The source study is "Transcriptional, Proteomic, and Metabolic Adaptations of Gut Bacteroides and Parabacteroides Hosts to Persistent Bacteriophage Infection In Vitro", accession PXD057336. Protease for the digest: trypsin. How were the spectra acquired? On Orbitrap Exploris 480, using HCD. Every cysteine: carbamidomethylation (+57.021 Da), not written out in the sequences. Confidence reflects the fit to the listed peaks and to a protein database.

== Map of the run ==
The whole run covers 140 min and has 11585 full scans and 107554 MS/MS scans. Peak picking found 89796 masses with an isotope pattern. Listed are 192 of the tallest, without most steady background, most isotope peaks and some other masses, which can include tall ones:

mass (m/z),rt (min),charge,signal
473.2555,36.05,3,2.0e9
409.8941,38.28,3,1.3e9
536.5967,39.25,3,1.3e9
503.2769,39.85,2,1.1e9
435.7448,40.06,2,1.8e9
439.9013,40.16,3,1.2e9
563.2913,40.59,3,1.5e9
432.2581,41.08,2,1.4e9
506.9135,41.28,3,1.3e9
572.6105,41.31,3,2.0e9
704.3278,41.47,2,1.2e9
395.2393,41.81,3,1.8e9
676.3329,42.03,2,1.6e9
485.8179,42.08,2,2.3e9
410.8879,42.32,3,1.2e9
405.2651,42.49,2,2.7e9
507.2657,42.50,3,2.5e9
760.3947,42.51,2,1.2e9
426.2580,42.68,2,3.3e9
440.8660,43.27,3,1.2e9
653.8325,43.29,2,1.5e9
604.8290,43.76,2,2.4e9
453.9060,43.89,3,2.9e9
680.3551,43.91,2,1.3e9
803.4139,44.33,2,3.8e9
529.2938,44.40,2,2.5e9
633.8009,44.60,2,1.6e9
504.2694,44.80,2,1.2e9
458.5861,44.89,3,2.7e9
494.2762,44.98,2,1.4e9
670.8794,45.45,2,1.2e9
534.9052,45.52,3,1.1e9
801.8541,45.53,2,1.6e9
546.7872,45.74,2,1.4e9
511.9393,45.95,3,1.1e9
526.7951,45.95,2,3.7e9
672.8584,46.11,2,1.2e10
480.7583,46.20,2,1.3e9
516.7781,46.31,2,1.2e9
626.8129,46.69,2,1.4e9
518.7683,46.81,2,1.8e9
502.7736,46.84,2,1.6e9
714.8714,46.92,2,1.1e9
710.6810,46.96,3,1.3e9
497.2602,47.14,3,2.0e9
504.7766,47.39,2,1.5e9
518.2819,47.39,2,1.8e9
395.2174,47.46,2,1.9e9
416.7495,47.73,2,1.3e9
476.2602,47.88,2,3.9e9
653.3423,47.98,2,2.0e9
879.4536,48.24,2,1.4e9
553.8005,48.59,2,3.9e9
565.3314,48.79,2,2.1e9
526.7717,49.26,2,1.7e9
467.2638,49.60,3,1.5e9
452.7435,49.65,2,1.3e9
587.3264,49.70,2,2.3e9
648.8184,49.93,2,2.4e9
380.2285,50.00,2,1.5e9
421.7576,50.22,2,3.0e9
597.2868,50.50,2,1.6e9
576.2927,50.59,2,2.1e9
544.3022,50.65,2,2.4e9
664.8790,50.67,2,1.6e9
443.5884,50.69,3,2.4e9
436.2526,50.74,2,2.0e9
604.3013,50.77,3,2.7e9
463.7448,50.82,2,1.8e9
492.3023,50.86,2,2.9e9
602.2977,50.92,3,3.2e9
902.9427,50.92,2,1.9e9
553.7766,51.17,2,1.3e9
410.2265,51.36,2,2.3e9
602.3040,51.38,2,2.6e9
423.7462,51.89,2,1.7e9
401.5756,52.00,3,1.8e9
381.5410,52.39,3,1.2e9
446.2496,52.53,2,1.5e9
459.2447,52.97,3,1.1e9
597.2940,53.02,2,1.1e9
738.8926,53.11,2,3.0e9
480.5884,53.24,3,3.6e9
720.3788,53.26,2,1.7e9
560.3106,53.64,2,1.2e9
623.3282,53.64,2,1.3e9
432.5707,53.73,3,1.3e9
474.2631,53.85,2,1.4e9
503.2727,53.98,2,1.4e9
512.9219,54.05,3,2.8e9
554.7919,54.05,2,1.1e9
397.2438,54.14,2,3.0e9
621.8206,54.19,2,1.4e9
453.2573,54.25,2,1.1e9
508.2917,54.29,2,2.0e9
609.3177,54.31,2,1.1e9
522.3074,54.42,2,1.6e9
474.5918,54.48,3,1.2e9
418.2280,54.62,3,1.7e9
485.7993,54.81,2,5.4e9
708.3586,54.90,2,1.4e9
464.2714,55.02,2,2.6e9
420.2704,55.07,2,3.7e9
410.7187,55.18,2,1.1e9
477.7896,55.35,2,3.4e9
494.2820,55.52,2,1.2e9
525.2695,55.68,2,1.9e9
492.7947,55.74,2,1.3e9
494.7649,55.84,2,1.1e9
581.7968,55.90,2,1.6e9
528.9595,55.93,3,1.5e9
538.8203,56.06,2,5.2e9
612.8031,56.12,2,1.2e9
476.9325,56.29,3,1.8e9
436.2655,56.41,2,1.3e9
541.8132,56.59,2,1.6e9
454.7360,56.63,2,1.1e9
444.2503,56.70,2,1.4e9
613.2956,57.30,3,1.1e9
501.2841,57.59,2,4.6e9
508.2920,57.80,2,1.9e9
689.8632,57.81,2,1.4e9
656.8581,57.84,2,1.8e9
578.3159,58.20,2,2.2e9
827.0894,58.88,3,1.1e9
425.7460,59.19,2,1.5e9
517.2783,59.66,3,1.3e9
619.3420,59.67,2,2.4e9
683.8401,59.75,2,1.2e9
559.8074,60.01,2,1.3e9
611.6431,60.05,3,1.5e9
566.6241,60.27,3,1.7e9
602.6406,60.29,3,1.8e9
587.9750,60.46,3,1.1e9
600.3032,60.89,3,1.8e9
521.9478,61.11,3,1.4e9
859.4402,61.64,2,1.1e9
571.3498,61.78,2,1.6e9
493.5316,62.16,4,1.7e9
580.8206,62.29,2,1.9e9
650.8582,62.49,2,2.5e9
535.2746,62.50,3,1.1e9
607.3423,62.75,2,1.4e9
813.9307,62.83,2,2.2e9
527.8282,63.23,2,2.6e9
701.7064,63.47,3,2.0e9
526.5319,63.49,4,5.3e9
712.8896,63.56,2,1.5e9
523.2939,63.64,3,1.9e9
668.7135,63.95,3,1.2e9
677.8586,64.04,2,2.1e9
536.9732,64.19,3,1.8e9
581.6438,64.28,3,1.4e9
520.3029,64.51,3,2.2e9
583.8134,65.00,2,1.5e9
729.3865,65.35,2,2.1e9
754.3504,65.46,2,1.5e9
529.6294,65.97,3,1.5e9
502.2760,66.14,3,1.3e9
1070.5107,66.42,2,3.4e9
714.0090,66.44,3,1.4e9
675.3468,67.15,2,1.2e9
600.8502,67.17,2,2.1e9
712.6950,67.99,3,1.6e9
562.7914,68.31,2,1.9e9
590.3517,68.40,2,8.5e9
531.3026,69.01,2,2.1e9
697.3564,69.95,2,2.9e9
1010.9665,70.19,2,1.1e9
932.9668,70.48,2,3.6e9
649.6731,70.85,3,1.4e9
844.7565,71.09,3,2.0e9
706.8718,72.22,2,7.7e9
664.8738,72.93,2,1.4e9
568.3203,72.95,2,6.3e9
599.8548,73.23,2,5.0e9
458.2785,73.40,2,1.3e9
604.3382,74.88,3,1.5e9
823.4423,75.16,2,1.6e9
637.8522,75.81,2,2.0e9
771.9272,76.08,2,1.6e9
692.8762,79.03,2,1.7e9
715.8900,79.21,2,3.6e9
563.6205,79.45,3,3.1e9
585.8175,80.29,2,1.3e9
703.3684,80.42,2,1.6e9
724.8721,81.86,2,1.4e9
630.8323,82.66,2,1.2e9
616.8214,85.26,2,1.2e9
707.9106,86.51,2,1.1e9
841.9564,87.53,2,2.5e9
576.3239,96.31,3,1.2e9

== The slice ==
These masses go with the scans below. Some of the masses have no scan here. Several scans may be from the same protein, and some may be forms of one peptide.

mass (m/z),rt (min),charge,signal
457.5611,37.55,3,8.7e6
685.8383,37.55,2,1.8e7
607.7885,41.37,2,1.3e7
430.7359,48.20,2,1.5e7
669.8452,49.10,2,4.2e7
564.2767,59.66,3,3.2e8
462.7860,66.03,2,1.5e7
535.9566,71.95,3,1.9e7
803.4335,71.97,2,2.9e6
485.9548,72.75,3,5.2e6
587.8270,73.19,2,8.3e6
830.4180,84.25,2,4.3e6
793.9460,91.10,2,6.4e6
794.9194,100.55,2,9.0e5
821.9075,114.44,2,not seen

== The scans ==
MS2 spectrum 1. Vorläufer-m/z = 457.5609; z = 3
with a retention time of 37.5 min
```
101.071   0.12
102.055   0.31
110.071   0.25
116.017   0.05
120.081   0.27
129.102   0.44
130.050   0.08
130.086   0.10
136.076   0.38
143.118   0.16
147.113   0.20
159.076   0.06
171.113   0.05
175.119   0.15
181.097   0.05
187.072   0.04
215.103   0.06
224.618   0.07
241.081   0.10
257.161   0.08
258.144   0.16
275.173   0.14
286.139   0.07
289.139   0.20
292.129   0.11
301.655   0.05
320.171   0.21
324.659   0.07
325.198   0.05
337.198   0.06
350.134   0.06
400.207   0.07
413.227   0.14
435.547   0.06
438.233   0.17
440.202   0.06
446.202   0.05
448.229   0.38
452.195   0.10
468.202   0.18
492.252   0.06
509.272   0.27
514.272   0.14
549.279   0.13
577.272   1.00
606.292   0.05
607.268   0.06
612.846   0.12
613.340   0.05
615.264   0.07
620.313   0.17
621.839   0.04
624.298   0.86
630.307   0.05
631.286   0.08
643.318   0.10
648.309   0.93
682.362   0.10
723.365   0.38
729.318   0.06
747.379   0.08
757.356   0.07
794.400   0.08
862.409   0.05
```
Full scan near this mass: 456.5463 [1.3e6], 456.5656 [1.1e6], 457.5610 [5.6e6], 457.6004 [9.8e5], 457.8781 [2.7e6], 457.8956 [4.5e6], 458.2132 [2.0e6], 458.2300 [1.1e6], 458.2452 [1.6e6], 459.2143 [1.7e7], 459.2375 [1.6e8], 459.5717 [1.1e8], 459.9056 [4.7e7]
Fragment annotation: 577.27 (b4); 648.31 (b5); 624.30 (y5); 129.10 (y1-H2O); 136.08 (immonium Y); 448.23 (b3); 723.37 (y6); 102.06 (immonium E); 509.27 (y4); 320.17 (b2); 289.14 (b4++); 147.11 (y1); 438.23 (y3); 620.31 (a5); 143.12 (int(AV-CO)); 258.14 (y2-NH3); 275.17 (y2); 549.28 (a4); 101.07 (immonium Q); 292.13 (int(YQ)); 130.09 (y1-NH3); 747.38 (b6); 631.29 (b5-NH3); 794.40 (y7); 257.16 (y2-H2O); 324.66 (b5++); 286.14 (int(AVD)); 224.62 (b3++); 159.08 (int(DA-CO)); 607.27 (y5-NH3); 350.13 (int(DAY)); 215.10 (int(VD)); 862.41 (b7); 171.11 (int(AV)); 606.29 (y5-H2O); 187.07 (int(DA))
Leading candidate: RYQEAVDAYQK, 99%
Apparently also in the isolation window: HGICFNETTHR [z=3] - 175.12 (y1); 413.23 (y3); 468.20 (b4); 514.27 (y4); 643.32 (y5); 757.36 (y6)

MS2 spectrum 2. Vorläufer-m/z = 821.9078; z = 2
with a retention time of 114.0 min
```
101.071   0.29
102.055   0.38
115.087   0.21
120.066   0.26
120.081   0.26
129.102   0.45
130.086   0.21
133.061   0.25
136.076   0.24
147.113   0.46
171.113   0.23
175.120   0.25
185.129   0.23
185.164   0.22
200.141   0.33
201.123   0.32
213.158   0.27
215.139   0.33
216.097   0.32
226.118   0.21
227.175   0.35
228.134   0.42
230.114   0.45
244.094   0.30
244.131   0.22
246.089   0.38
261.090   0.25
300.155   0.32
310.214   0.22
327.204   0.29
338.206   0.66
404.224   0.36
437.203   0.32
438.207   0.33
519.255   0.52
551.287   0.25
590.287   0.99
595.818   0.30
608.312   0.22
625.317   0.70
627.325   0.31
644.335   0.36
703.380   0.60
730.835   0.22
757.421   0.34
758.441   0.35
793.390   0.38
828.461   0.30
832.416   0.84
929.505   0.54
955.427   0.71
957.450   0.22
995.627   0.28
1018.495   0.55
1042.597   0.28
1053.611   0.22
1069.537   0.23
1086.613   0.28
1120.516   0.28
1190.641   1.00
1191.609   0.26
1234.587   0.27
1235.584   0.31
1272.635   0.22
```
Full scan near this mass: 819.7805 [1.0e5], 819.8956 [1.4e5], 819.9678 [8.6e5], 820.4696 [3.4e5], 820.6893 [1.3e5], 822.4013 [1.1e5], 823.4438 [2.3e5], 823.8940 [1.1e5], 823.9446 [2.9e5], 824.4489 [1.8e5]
Fragment annotation: 590.29 (y5); 832.42 (y7); 625.32 (b6); 338.21 (b3); 703.38 (y6); 1018.50 (y8); 519.26 (y4); 793.39 (b7-H2O); 102.06 (immonium E); 404.22 (y3); 300.16 (int(LAD)); 1235.58 (y10 iso1); 101.07 (immonium Q); 1234.59 (y10); 175.12 (y1); 310.21 (a3)
Leading candidate: (pyro)-QLLADTWEIADQTR, 99%

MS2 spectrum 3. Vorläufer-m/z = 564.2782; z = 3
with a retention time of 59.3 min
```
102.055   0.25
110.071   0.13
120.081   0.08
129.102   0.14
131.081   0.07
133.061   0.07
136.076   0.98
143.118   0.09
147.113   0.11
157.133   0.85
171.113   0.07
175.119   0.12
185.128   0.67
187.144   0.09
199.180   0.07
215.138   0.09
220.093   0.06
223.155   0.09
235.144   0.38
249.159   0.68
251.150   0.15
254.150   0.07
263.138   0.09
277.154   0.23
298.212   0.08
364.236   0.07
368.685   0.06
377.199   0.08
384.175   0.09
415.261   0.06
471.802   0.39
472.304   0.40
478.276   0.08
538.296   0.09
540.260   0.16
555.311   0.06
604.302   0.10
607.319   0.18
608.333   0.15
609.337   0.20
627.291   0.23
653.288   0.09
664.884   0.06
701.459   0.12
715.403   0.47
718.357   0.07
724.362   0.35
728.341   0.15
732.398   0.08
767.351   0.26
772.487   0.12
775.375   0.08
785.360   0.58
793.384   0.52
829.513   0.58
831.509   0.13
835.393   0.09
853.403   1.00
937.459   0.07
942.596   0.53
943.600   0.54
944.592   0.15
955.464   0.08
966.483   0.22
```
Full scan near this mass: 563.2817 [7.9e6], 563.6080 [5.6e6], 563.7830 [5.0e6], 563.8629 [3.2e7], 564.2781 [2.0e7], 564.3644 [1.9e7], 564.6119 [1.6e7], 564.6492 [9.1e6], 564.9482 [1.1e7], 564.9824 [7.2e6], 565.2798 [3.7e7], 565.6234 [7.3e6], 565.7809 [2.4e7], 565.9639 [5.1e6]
Fragment annotation: 136.08 (immonium Y); 785.36 (y7); 793.38 (b7); 767.35 (y7-H2O); 102.06 (immonium E); 627.29 (y5); 607.32 (b5); 540.26 (y4); 728.34 (y6); 251.15 (b2); 110.07 (immonium H); 175.12 (y1); 223.16 (a2); 384.18 (y7-H2O++); 377.20 (y3); 955.46 (y9); 478.28 (b4); 775.38 (b7-H2O); 718.36 (b6-H2O); 364.24 (b3); 937.46 (y9-H2O); 368.69 (b6++)
Leading candidate: HILNEEGLGTSYMAR, 99%
Apparently also in the isolation window: AILGAALELKK [z=2] - 147.11 (y1); 185.13 (b2); 298.21 (b3); 701.46 (y6); 772.49 (y7); 829.51 (y8); 942.60 (y9)

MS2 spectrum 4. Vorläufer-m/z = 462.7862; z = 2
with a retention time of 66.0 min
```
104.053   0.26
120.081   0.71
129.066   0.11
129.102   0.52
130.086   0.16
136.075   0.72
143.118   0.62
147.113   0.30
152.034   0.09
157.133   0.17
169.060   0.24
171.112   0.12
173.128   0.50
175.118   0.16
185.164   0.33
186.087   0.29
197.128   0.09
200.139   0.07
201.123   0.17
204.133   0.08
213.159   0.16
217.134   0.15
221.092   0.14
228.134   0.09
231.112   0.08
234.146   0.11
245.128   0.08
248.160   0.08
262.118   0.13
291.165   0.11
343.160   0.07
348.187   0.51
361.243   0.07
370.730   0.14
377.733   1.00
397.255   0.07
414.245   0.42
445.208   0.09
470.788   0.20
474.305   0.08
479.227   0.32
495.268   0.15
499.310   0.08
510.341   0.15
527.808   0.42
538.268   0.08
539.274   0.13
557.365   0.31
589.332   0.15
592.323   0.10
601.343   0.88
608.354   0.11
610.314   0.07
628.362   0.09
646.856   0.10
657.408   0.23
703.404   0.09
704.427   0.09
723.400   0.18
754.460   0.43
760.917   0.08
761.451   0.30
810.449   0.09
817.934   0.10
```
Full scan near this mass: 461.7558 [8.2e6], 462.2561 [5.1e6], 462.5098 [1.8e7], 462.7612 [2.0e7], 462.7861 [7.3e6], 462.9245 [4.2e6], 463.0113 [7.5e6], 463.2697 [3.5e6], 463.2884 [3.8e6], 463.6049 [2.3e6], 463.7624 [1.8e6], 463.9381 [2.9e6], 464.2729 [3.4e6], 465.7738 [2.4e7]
Fragment annotation: 377.73 (y6++); 120.08 (immonium F); 143.12 (a2); 129.10 (y1-H2O); 754.46 (y6); 147.11 (y1); 657.41 (y5); 130.09 (y1-NH3); 495.27 (int(PFLH)); 510.34 (y4); 171.11 (b2); 608.35 (int(PFLHI)); 397.26 (y3)
Leading candidate: GLPFLHIK, 85%

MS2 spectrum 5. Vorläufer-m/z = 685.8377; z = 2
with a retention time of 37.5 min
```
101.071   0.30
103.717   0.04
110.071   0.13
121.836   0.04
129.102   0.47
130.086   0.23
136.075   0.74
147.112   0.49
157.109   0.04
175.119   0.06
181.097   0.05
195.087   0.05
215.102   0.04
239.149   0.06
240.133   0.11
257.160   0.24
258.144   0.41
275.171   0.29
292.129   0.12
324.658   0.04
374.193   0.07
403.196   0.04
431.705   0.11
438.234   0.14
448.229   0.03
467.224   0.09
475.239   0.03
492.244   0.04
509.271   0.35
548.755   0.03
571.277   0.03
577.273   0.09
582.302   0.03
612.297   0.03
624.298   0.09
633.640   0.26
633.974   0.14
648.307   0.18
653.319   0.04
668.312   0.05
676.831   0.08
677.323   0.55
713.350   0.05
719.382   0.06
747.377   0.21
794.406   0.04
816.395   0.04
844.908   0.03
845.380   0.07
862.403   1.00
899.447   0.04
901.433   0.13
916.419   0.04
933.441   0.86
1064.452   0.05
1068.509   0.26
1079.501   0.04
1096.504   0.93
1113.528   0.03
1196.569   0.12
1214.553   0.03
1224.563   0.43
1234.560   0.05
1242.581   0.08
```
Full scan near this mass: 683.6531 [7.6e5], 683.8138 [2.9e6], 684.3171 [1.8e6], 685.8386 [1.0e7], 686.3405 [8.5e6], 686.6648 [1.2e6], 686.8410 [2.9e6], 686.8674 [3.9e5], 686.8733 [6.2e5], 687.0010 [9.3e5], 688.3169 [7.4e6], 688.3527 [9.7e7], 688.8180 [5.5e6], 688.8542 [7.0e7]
Same neutral mass as scan 1, at another charge and at about the same time. Shared peaks include that scan's b6, b7, y1, y2, y3, y4, y5 and y7.
Fragment annotation: 862.40 (b7); 1096.50 (b9); 933.44 (b8); 136.08 (immonium Y); 677.32 (precursor-NH3++); 147.11 (y1); 129.10 (y1-H2O); 1224.56 (b10); 258.14 (y2-NH3); 509.27 (y4); 101.07 (immonium Q); 275.17 (y2); 1068.51 (a9); 257.16 (y2-H2O); 130.09 (y1-NH3); 747.38 (b6); 648.31 (b5); 438.23 (y3); 1196.57 (a10); 292.13 (int(YQ)); 431.71 (b7++); 577.27 (b4); 624.30 (y5); 467.22 (b8++); 676.83 (precursor-H2O++); 845.38 (b7-NH3); 374.19 (b6++); 719.38 (a6); 794.41 (y7); 324.66 (b5++); 215.10 (int(VD)); 492.24 (y4-NH3); 916.42 (b8-NH3); 448.23 (b3); 548.76 (b9++)
Leading candidate: RYQEAVDAYQK, 99%

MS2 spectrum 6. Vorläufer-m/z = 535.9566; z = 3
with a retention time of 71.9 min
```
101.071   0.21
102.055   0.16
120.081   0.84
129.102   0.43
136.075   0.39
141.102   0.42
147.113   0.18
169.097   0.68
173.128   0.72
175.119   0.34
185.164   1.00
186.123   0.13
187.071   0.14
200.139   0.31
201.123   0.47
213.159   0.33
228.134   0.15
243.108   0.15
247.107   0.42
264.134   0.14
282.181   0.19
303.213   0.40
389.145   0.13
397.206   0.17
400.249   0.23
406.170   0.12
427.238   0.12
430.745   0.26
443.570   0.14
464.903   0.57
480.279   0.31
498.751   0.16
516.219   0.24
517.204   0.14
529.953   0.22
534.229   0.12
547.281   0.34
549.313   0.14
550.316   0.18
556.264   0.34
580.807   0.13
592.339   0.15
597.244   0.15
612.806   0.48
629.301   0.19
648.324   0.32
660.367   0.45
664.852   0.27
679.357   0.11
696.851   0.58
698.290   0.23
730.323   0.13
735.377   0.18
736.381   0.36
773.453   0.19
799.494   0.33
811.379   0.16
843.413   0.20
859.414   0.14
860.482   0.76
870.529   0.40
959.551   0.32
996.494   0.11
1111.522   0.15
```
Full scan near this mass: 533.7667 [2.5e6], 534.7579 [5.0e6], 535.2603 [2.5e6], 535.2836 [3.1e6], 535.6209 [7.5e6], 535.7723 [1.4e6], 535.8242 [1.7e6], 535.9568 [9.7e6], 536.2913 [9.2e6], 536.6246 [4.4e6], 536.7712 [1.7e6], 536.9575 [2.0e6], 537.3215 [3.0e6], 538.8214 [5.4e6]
Fragment annotation: 860.48 (y7); 660.37 (y5); 303.21 (y2); 136.08 (immonium Y); 175.12 (y1); 547.28 (y4); 959.55 (y8); 480.28 (y8++); 430.75 (y7++); 516.22 (b4-H2O); 529.95 (precursor-H2O+++); 101.07 (a1); 773.45 (y6); 629.30 (b5-H2O); 102.06 (immonium E); 592.34 (y10-NH3++); 264.13 (a2); 517.20 (b4-NH3); 389.15 (b3-NH3); 406.17 (b3); 534.23 (b4)
Leading candidate: QYNQIVSLLEDKR, 99%

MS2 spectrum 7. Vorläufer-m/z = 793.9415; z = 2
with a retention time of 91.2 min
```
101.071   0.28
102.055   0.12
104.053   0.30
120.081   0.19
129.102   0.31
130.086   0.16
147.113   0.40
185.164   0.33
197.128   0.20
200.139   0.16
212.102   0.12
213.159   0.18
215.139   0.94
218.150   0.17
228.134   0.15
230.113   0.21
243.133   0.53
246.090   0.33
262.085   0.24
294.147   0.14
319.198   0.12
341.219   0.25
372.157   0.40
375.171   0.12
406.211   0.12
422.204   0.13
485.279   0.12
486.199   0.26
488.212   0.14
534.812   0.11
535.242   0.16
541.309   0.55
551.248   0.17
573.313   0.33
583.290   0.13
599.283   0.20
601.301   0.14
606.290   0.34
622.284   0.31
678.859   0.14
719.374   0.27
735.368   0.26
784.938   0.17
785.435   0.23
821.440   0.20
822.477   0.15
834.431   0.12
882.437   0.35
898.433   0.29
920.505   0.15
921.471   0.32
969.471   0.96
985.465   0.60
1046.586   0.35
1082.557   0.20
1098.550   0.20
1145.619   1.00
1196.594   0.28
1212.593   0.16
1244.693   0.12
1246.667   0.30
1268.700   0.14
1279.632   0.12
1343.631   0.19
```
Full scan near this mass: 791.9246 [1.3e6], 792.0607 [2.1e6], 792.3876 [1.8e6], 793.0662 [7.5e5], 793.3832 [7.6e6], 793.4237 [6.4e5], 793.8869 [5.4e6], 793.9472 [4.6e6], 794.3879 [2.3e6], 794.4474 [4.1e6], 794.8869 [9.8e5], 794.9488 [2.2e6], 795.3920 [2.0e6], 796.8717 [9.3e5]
Fragment annotation: 541.31 (b5); 147.11 (y1); 1046.59 (y10); 129.10 (y1-H2O); 785.44 (precursor-NH3++); 120.08 (immonium F); 784.94 (precursor-H2O++); 218.15 (y2); 130.09 (y1-NH3); 200.14 (y2-H2O); 822.48 (b8); 1268.70 (b12); 102.06 (immonium E); 319.20 (y3); 485.28 (b9++); 534.81 (b10++)
Leading candidate: RVGIDPLAFVAETAK, 85%

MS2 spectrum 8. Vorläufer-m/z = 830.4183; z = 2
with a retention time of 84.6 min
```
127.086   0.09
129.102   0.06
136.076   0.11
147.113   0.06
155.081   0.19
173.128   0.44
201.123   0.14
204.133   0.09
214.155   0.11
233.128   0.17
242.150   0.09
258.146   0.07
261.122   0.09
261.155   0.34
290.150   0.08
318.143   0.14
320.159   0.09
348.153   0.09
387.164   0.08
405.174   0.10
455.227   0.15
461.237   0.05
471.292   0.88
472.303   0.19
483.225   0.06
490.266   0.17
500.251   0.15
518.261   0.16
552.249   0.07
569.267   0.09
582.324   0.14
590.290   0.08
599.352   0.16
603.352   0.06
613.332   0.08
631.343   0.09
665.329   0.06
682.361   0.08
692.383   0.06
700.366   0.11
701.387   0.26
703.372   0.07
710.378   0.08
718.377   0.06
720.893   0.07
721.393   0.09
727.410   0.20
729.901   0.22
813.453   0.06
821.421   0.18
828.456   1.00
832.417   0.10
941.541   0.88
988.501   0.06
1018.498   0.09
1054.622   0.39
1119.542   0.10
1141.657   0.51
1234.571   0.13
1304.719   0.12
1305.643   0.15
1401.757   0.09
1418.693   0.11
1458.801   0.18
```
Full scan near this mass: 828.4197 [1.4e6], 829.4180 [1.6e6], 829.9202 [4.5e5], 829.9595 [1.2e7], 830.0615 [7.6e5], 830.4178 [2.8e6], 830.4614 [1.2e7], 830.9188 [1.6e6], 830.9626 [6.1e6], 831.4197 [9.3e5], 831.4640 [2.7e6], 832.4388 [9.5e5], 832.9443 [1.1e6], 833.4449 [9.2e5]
Compared with scan 2, this peptide measures about 17.02 Da heavier. Shared peaks include scan 2's y5, y6, y7, y8 and y10.
Fragment annotation: 821.42 (precursor-H2O++); 1234.57 (y10); 214.16 (a2); 1418.69 (y12); 832.42 (y7); 1119.54 (y9); 242.15 (b2); 1018.50 (y8); 590.29 (y5); 703.37 (y6)
Leading candidate: QLLADTWEIADQTR, 90%
Apparently also in the isolation window: SIGPYSLITQQPLGGK [z=2] - 147.11 (y1); 201.12 (b2); 204.13 (y2); 258.15 (b3); 261.16 (y3); 471.29 (y5); 518.26 (b5); 599.35 (y6); 718.38 (b7); 727.41 (y7); 828.46 (y8); 941.54 (y9); 1054.62 (y10); 1141.66 (y11); 1304.72 (y12); 1458.80 (y14)

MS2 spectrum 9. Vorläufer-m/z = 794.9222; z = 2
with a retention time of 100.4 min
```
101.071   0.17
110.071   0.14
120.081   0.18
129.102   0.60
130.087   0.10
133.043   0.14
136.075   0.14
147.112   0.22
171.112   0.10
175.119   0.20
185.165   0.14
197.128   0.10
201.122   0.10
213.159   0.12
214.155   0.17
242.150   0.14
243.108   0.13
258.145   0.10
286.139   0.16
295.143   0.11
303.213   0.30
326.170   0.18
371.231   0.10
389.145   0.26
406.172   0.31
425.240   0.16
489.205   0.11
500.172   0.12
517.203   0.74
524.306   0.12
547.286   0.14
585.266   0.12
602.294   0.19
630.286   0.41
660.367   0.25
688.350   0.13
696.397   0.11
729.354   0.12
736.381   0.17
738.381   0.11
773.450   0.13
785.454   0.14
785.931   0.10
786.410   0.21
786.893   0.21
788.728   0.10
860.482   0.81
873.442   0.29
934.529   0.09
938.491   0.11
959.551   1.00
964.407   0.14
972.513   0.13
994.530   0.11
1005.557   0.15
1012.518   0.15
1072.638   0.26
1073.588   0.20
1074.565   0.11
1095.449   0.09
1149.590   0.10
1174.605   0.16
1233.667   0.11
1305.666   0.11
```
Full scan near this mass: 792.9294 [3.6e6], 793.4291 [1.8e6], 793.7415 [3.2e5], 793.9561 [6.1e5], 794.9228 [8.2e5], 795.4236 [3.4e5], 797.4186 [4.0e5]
Against scan 6, the neutral mass is about 17.02 Da lighter. Recurring here: that scan's y1, y2, y4, y5, y6, y7 and y8. Moved by the same mass: that scan's b3 to 389.15, b4 to 517.20.
Fragment annotation: 959.55 (y8); 860.48 (y7); 517.20 (b4); 630.29 (b5); 406.17 (int(YNQ)); 303.21 (y2); 1072.64 (y9); 389.15 (b3); 660.37 (y5); 786.41 (precursor-NH3++); 175.12 (y1); 602.29 (a5); 101.07 (immonium Q); 214.16 (int(QI-CO)); 136.08 (immonium Y); 547.29 (y4); 185.17 (int(IV-CO)); 242.15 (int(QI)); 773.45 (y6); 243.11 (int(NQ)); 213.16 (int(IV)); 729.35 (b6); 500.17 (b4-NH3); 489.21 (a4); 201.12 (int(SL))
Leading candidate: (pyro)-QYNQIVSLLEDKR, 99%

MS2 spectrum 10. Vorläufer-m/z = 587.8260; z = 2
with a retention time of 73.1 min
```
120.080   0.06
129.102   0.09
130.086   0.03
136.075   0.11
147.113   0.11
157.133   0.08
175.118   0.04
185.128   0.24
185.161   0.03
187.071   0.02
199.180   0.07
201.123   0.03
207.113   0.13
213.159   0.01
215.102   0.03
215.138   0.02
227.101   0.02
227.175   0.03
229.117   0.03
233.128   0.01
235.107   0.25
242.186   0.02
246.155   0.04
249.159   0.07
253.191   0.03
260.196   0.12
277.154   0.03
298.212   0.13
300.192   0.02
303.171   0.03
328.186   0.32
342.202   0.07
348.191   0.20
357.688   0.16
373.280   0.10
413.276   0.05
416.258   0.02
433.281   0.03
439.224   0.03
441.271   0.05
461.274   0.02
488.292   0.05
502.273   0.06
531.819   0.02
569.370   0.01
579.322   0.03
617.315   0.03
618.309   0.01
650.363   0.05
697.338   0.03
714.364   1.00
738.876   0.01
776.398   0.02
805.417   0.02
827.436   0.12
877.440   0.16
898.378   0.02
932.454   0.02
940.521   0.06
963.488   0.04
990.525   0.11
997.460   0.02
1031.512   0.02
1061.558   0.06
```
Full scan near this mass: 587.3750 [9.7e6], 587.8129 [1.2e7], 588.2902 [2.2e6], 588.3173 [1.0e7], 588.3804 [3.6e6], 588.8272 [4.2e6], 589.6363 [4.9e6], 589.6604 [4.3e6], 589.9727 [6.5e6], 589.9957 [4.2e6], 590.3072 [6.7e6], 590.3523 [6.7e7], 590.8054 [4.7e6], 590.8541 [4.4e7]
Fragment annotation: 185.13 (b2); 348.19 (int(ALY)); 877.44 (y7); 357.69 (y6++); 298.21 (b3); 990.53 (y8); 136.08 (immonium Y); 157.13 (a2); 1061.56 (y9); 175.12 (y1); 246.16 (y2); 439.22 (y7++); 433.28 (a4); 461.27 (b4)
Leading candidate: IALYPELEAR, 99%

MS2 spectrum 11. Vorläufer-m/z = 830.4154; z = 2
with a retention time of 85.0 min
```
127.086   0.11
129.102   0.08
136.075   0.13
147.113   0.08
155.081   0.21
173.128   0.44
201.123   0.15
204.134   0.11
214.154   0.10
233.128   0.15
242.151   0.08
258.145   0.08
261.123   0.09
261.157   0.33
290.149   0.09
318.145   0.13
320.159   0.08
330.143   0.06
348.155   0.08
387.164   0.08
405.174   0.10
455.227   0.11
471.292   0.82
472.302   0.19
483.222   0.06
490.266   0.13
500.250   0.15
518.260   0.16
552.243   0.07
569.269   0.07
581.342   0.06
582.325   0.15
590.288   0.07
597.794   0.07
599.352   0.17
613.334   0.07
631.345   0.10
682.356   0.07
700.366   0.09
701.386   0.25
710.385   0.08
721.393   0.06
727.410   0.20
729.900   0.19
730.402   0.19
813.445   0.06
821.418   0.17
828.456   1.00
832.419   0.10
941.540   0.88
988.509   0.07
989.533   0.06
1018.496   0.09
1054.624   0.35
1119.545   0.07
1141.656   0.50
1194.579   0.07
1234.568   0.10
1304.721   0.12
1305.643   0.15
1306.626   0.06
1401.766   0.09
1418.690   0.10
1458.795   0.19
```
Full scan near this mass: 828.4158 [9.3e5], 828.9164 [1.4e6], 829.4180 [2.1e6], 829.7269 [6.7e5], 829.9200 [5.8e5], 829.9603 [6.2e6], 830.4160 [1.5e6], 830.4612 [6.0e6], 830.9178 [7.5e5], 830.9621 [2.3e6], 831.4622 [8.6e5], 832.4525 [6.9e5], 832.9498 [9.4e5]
Same precursor as scan 8 and at about the same time. Recurring here: that scan's b2, y5, y7, y8, y9, y10 and y12.
Fragment annotation: 821.42 (precursor-H2O++); 1418.69 (y12); 214.15 (a2); 1234.57 (y10); 832.42 (y7); 1018.50 (y8); 242.15 (b2); 1119.55 (y9); 590.29 (y5)
Leading candidate: QLLADTWEIADQTR, 90%
Apparently also in the isolation window: SIGPYSLITQQPLGGK [z=2] - 147.11 (y1); 201.12 (b2); 204.13 (y2); 258.15 (b3); 261.16 (y3); 471.29 (y5); 518.26 (b5); 599.35 (y6); 727.41 (y7); 828.46 (y8); 941.54 (y9); 1054.62 (y10); 1141.66 (y11); 1304.72 (y12); 1401.77 (y13); 1458.80 (y14)

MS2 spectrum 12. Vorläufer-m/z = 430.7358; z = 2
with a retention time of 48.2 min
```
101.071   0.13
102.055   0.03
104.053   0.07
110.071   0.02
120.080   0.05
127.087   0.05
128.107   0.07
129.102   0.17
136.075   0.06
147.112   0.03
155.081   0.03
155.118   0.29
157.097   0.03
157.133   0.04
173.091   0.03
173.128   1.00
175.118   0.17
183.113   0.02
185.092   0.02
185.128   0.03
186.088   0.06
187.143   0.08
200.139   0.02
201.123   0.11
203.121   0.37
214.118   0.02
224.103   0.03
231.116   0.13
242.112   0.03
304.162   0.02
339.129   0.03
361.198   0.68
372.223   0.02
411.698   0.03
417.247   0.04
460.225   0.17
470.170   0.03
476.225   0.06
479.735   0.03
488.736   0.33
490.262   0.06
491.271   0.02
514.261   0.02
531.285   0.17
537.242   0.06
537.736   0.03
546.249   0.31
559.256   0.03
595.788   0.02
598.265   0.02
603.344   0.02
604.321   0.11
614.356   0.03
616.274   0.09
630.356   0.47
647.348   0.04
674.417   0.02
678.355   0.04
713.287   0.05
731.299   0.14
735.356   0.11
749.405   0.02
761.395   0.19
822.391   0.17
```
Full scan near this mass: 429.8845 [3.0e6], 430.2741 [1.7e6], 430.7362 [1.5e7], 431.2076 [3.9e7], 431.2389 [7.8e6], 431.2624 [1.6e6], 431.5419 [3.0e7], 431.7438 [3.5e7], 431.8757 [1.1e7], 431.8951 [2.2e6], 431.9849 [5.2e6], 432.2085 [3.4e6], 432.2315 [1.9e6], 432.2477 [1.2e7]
Fragment annotation: 630.36 (y5); 203.12 (a2); 761.40 (y6); 175.12 (y1); 531.29 (y4); 231.12 (b2); 104.05 (immonium M); 417.25 (y3); 102.06 (immonium E); 514.26 (y4-NH3); 304.16 (y2)
Leading candidate: VMVNIER, 99%

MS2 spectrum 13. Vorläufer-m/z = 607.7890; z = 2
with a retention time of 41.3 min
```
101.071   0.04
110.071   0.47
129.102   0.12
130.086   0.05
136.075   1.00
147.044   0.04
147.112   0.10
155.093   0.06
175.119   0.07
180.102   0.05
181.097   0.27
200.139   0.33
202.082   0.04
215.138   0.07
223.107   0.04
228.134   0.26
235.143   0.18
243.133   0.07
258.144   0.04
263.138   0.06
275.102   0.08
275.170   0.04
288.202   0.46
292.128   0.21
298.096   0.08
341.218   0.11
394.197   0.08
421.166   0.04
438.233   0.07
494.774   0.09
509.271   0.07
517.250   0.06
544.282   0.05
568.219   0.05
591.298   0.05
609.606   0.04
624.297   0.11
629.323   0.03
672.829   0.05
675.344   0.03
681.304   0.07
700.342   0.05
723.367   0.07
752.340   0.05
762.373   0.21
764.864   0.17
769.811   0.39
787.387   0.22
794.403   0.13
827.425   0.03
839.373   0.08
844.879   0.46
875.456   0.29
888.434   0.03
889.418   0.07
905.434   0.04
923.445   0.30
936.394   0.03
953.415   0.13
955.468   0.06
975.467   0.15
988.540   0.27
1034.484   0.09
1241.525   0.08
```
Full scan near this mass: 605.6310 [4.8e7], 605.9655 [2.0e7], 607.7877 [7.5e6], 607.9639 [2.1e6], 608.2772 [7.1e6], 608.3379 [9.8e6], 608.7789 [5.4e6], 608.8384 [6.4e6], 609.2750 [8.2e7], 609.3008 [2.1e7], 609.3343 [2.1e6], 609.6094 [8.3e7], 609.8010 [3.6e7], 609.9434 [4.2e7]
Compared with scan 5, the neutral mass is about 156.10 Da lighter. The peaks in common include scan 5's y1, y2, y3, y4, y5 and y7. Shifted by that mass: scan 5's b3 to 292.13 (b2 here), b4 to 421.17 (b3 here).
Fragment annotation: 136.08 (immonium Y); 923.45 (y8); 292.13 (b2); 794.40 (y7); 129.10 (y1-H2O); 624.30 (y5); 147.11 (y1); 1034.48 (y9-NH3); 275.10 (b2-NH3); 438.23 (y3); 723.37 (y6); 509.27 (y4); 517.25 (y9-H2O++); 130.09 (y1-NH3); 275.17 (y2); 258.14 (y2-NH3); 905.43 (y8-H2O); 101.07 (immonium Q); 421.17 (b3)
Leading candidate: YQEAVDAYQK, 99%
Apparently also in the isolation window: VYNSALNM(ox)CK [z=2] - 263.14 (b2); 568.22 (y4); 681.30 (y5); 752.34 (y6); 762.37 (b7); 839.37 (y7); 953.42 (y8)

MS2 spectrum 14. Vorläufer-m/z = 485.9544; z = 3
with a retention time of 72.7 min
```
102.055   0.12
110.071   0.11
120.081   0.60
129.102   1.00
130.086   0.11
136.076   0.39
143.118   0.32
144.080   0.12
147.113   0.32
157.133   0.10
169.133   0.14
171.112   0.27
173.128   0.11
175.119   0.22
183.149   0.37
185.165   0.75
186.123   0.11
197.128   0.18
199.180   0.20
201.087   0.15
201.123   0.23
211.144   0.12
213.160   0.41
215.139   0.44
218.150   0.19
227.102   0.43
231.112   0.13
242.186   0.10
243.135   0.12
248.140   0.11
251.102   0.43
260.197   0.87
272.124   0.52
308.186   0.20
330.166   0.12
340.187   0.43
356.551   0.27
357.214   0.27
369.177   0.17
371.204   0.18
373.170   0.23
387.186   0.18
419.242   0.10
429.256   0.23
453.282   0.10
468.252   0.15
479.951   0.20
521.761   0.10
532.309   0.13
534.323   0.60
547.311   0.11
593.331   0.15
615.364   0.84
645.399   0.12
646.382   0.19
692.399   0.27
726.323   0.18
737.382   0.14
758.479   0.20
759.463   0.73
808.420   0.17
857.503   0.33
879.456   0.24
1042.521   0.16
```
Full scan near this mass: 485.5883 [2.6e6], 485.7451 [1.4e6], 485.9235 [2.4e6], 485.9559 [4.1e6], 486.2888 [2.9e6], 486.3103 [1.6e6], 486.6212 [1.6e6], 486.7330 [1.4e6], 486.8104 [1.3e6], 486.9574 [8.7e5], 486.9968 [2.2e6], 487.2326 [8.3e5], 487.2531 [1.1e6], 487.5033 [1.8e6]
Fragment annotation: 615.36 (y5); 120.08 (immonium F); 534.32 (y10++); 857.50 (y8); 356.55 (y10+++); 429.26 (y8++); 175.12 (y1); 308.19 (y5++); 479.95 (precursor-H2O+++); 371.20 (b3-H2O); 248.14 (a2); 453.28 (int(PIGGK)); 419.24 (y3)
Leading candidate: QFLPIGGKPVLMR, 90%
Apparently also in the isolation window: VAELYAAFEKDAK [z=3] - 147.11 (y1); 171.11 (b2); 218.15 (y2); 737.38 (y6); 808.42 (y7); 879.46 (y8); 1042.52 (y9)

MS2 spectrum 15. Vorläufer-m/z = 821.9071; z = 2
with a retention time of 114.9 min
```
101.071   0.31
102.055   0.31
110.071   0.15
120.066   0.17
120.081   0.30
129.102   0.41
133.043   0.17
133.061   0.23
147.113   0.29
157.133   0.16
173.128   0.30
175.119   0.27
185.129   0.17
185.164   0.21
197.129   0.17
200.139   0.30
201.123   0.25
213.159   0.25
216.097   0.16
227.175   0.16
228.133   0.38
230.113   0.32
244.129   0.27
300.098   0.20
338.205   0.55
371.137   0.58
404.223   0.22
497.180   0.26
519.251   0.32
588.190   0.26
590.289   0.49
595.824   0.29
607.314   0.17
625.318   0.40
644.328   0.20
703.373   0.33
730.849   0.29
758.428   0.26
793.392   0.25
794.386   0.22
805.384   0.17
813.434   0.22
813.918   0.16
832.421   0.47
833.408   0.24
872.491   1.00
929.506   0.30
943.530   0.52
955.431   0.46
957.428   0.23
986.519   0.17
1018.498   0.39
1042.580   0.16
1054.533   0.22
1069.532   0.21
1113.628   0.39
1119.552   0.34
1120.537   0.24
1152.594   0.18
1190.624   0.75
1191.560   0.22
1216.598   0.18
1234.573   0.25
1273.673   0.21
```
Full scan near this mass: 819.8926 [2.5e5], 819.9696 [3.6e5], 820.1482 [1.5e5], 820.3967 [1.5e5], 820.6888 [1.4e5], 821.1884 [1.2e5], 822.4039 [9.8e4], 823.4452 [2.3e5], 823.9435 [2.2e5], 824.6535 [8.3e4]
The same precursor as scan 2. Recurring here: that scan's y1, y3, y4, y5, y6, y7, y8 and y10.
Fragment annotation: 338.21 (b3); 590.29 (y5); 832.42 (y7); 625.32 (b6); 1018.50 (y8); 1119.55 (y9); 703.37 (y6); 519.25 (y4); 101.07 (immonium Q); 102.06 (immonium E); 175.12 (y1); 1234.57 (y10); 793.39 (b7-H2O); 404.22 (y3); 794.39 (b7-NH3); 607.31 (b6-H2O); 197.13 (a2)
Leading candidate: (pyro)-QLLADTWEIADQTR, 99%

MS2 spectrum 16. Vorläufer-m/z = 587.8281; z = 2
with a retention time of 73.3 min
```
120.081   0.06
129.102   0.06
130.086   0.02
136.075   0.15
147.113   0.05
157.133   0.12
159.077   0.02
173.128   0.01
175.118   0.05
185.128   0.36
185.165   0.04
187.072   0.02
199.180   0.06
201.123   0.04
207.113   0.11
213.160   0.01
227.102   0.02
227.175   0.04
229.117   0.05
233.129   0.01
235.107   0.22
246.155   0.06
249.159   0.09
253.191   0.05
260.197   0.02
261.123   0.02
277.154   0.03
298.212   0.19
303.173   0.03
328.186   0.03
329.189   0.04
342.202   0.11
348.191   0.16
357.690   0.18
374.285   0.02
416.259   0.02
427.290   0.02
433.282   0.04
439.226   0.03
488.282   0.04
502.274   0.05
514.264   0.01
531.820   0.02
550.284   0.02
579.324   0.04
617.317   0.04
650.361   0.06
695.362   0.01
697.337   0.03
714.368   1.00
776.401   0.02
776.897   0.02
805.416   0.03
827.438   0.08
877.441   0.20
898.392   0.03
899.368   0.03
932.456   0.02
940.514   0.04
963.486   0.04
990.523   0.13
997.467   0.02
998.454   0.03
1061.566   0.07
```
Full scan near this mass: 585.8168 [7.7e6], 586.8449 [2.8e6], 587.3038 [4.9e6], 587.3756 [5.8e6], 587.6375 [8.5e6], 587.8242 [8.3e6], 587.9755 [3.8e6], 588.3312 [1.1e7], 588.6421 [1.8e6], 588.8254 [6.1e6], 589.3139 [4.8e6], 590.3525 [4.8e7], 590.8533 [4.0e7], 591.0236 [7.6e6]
The same precursor as scan 10 and at about the same time. Shared peaks include scan 10's b3, y1, y2, y6++, y7, y7++, y8 and y9.
Fragment annotation: 714.37 (y6); 185.13 (b2); 877.44 (y7); 298.21 (b3); 357.69 (y6++); 348.19 (int(ALY)); 136.08 (immonium Y); 990.52 (y8); 157.13 (a2); 249.16 (int(LY-CO)); 1061.57 (y9); 246.16 (y2); 175.12 (y1); 617.32 (y5); 488.28 (y4); 277.15 (int(LY)); 439.23 (y7++); 227.10 (int(PE)); 261.12 (int(YP)); 233.13 (int(YP-CO))
Leading candidate: IALYPELEAR, 99%

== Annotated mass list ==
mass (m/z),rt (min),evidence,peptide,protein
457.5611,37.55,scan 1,RYQEAVDAYQK,Tetratricopeptide repeat protein (A0AAQ0LNL2)
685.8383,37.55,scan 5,RYQEAVDAYQK,Tetratricopeptide repeat protein (A0AAQ0LNL2)
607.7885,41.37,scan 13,YQEAVDAYQK,Tetratricopeptide repeat protein (A0AAQ0LNL2)
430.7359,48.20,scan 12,VMVNIER,a variant or close relative of fabH
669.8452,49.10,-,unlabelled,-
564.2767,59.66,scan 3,HILNEEGLGTSYMAR,fabH
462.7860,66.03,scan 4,GLPFLHIK,a variant or close relative of fabH
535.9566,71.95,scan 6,QYNQIVSLLEDKR,Tetratricopeptide repeat protein (A0AAQ0LNL2)
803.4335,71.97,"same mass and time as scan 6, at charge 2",QYNQIVSLLEDKR,Tetratricopeptide repeat protein (A0AAQ0LNL2)
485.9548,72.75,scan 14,QFLPIGGKPVLMR,ispD
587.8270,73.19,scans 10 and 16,IALYPELEAR,Tetratricopeptide repeat protein (A0AAQ0LNL2)
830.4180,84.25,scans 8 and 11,QLLADTWEIADQTR,Tetratricopeptide repeat protein (A0AAQ0LNL2)
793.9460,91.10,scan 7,RVGIDPLAFVAETAK,lpxD
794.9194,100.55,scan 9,(pyro)-QYNQIVSLLEDKR,Tetratricopeptide repeat protein (A0AAQ0LNL2)
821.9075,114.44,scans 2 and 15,(pyro)-QLLADTWEIADQTR,Tetratricopeptide repeat protein (A0AAQ0LNL2)

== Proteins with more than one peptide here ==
- Scans 1, 2, 5, 6, 8, 9, 10, 11, 13, 15 and 16: 5 peptides of Tetratricopeptide repeat protein (DWX27_10505, A0AAQ0LNL2, Bacteroides intestinalis). These scans cover residues 9-21, 74-87, 239-248 and 544-554 of its 729 residues.
- Scans 3, 4 and 12: 3 peptides of Beta-ketoacyl-[acyl-carrier-protein] synthase III (fabH, A0A412XZ47, Bacteroides intestinalis) or of its close relatives.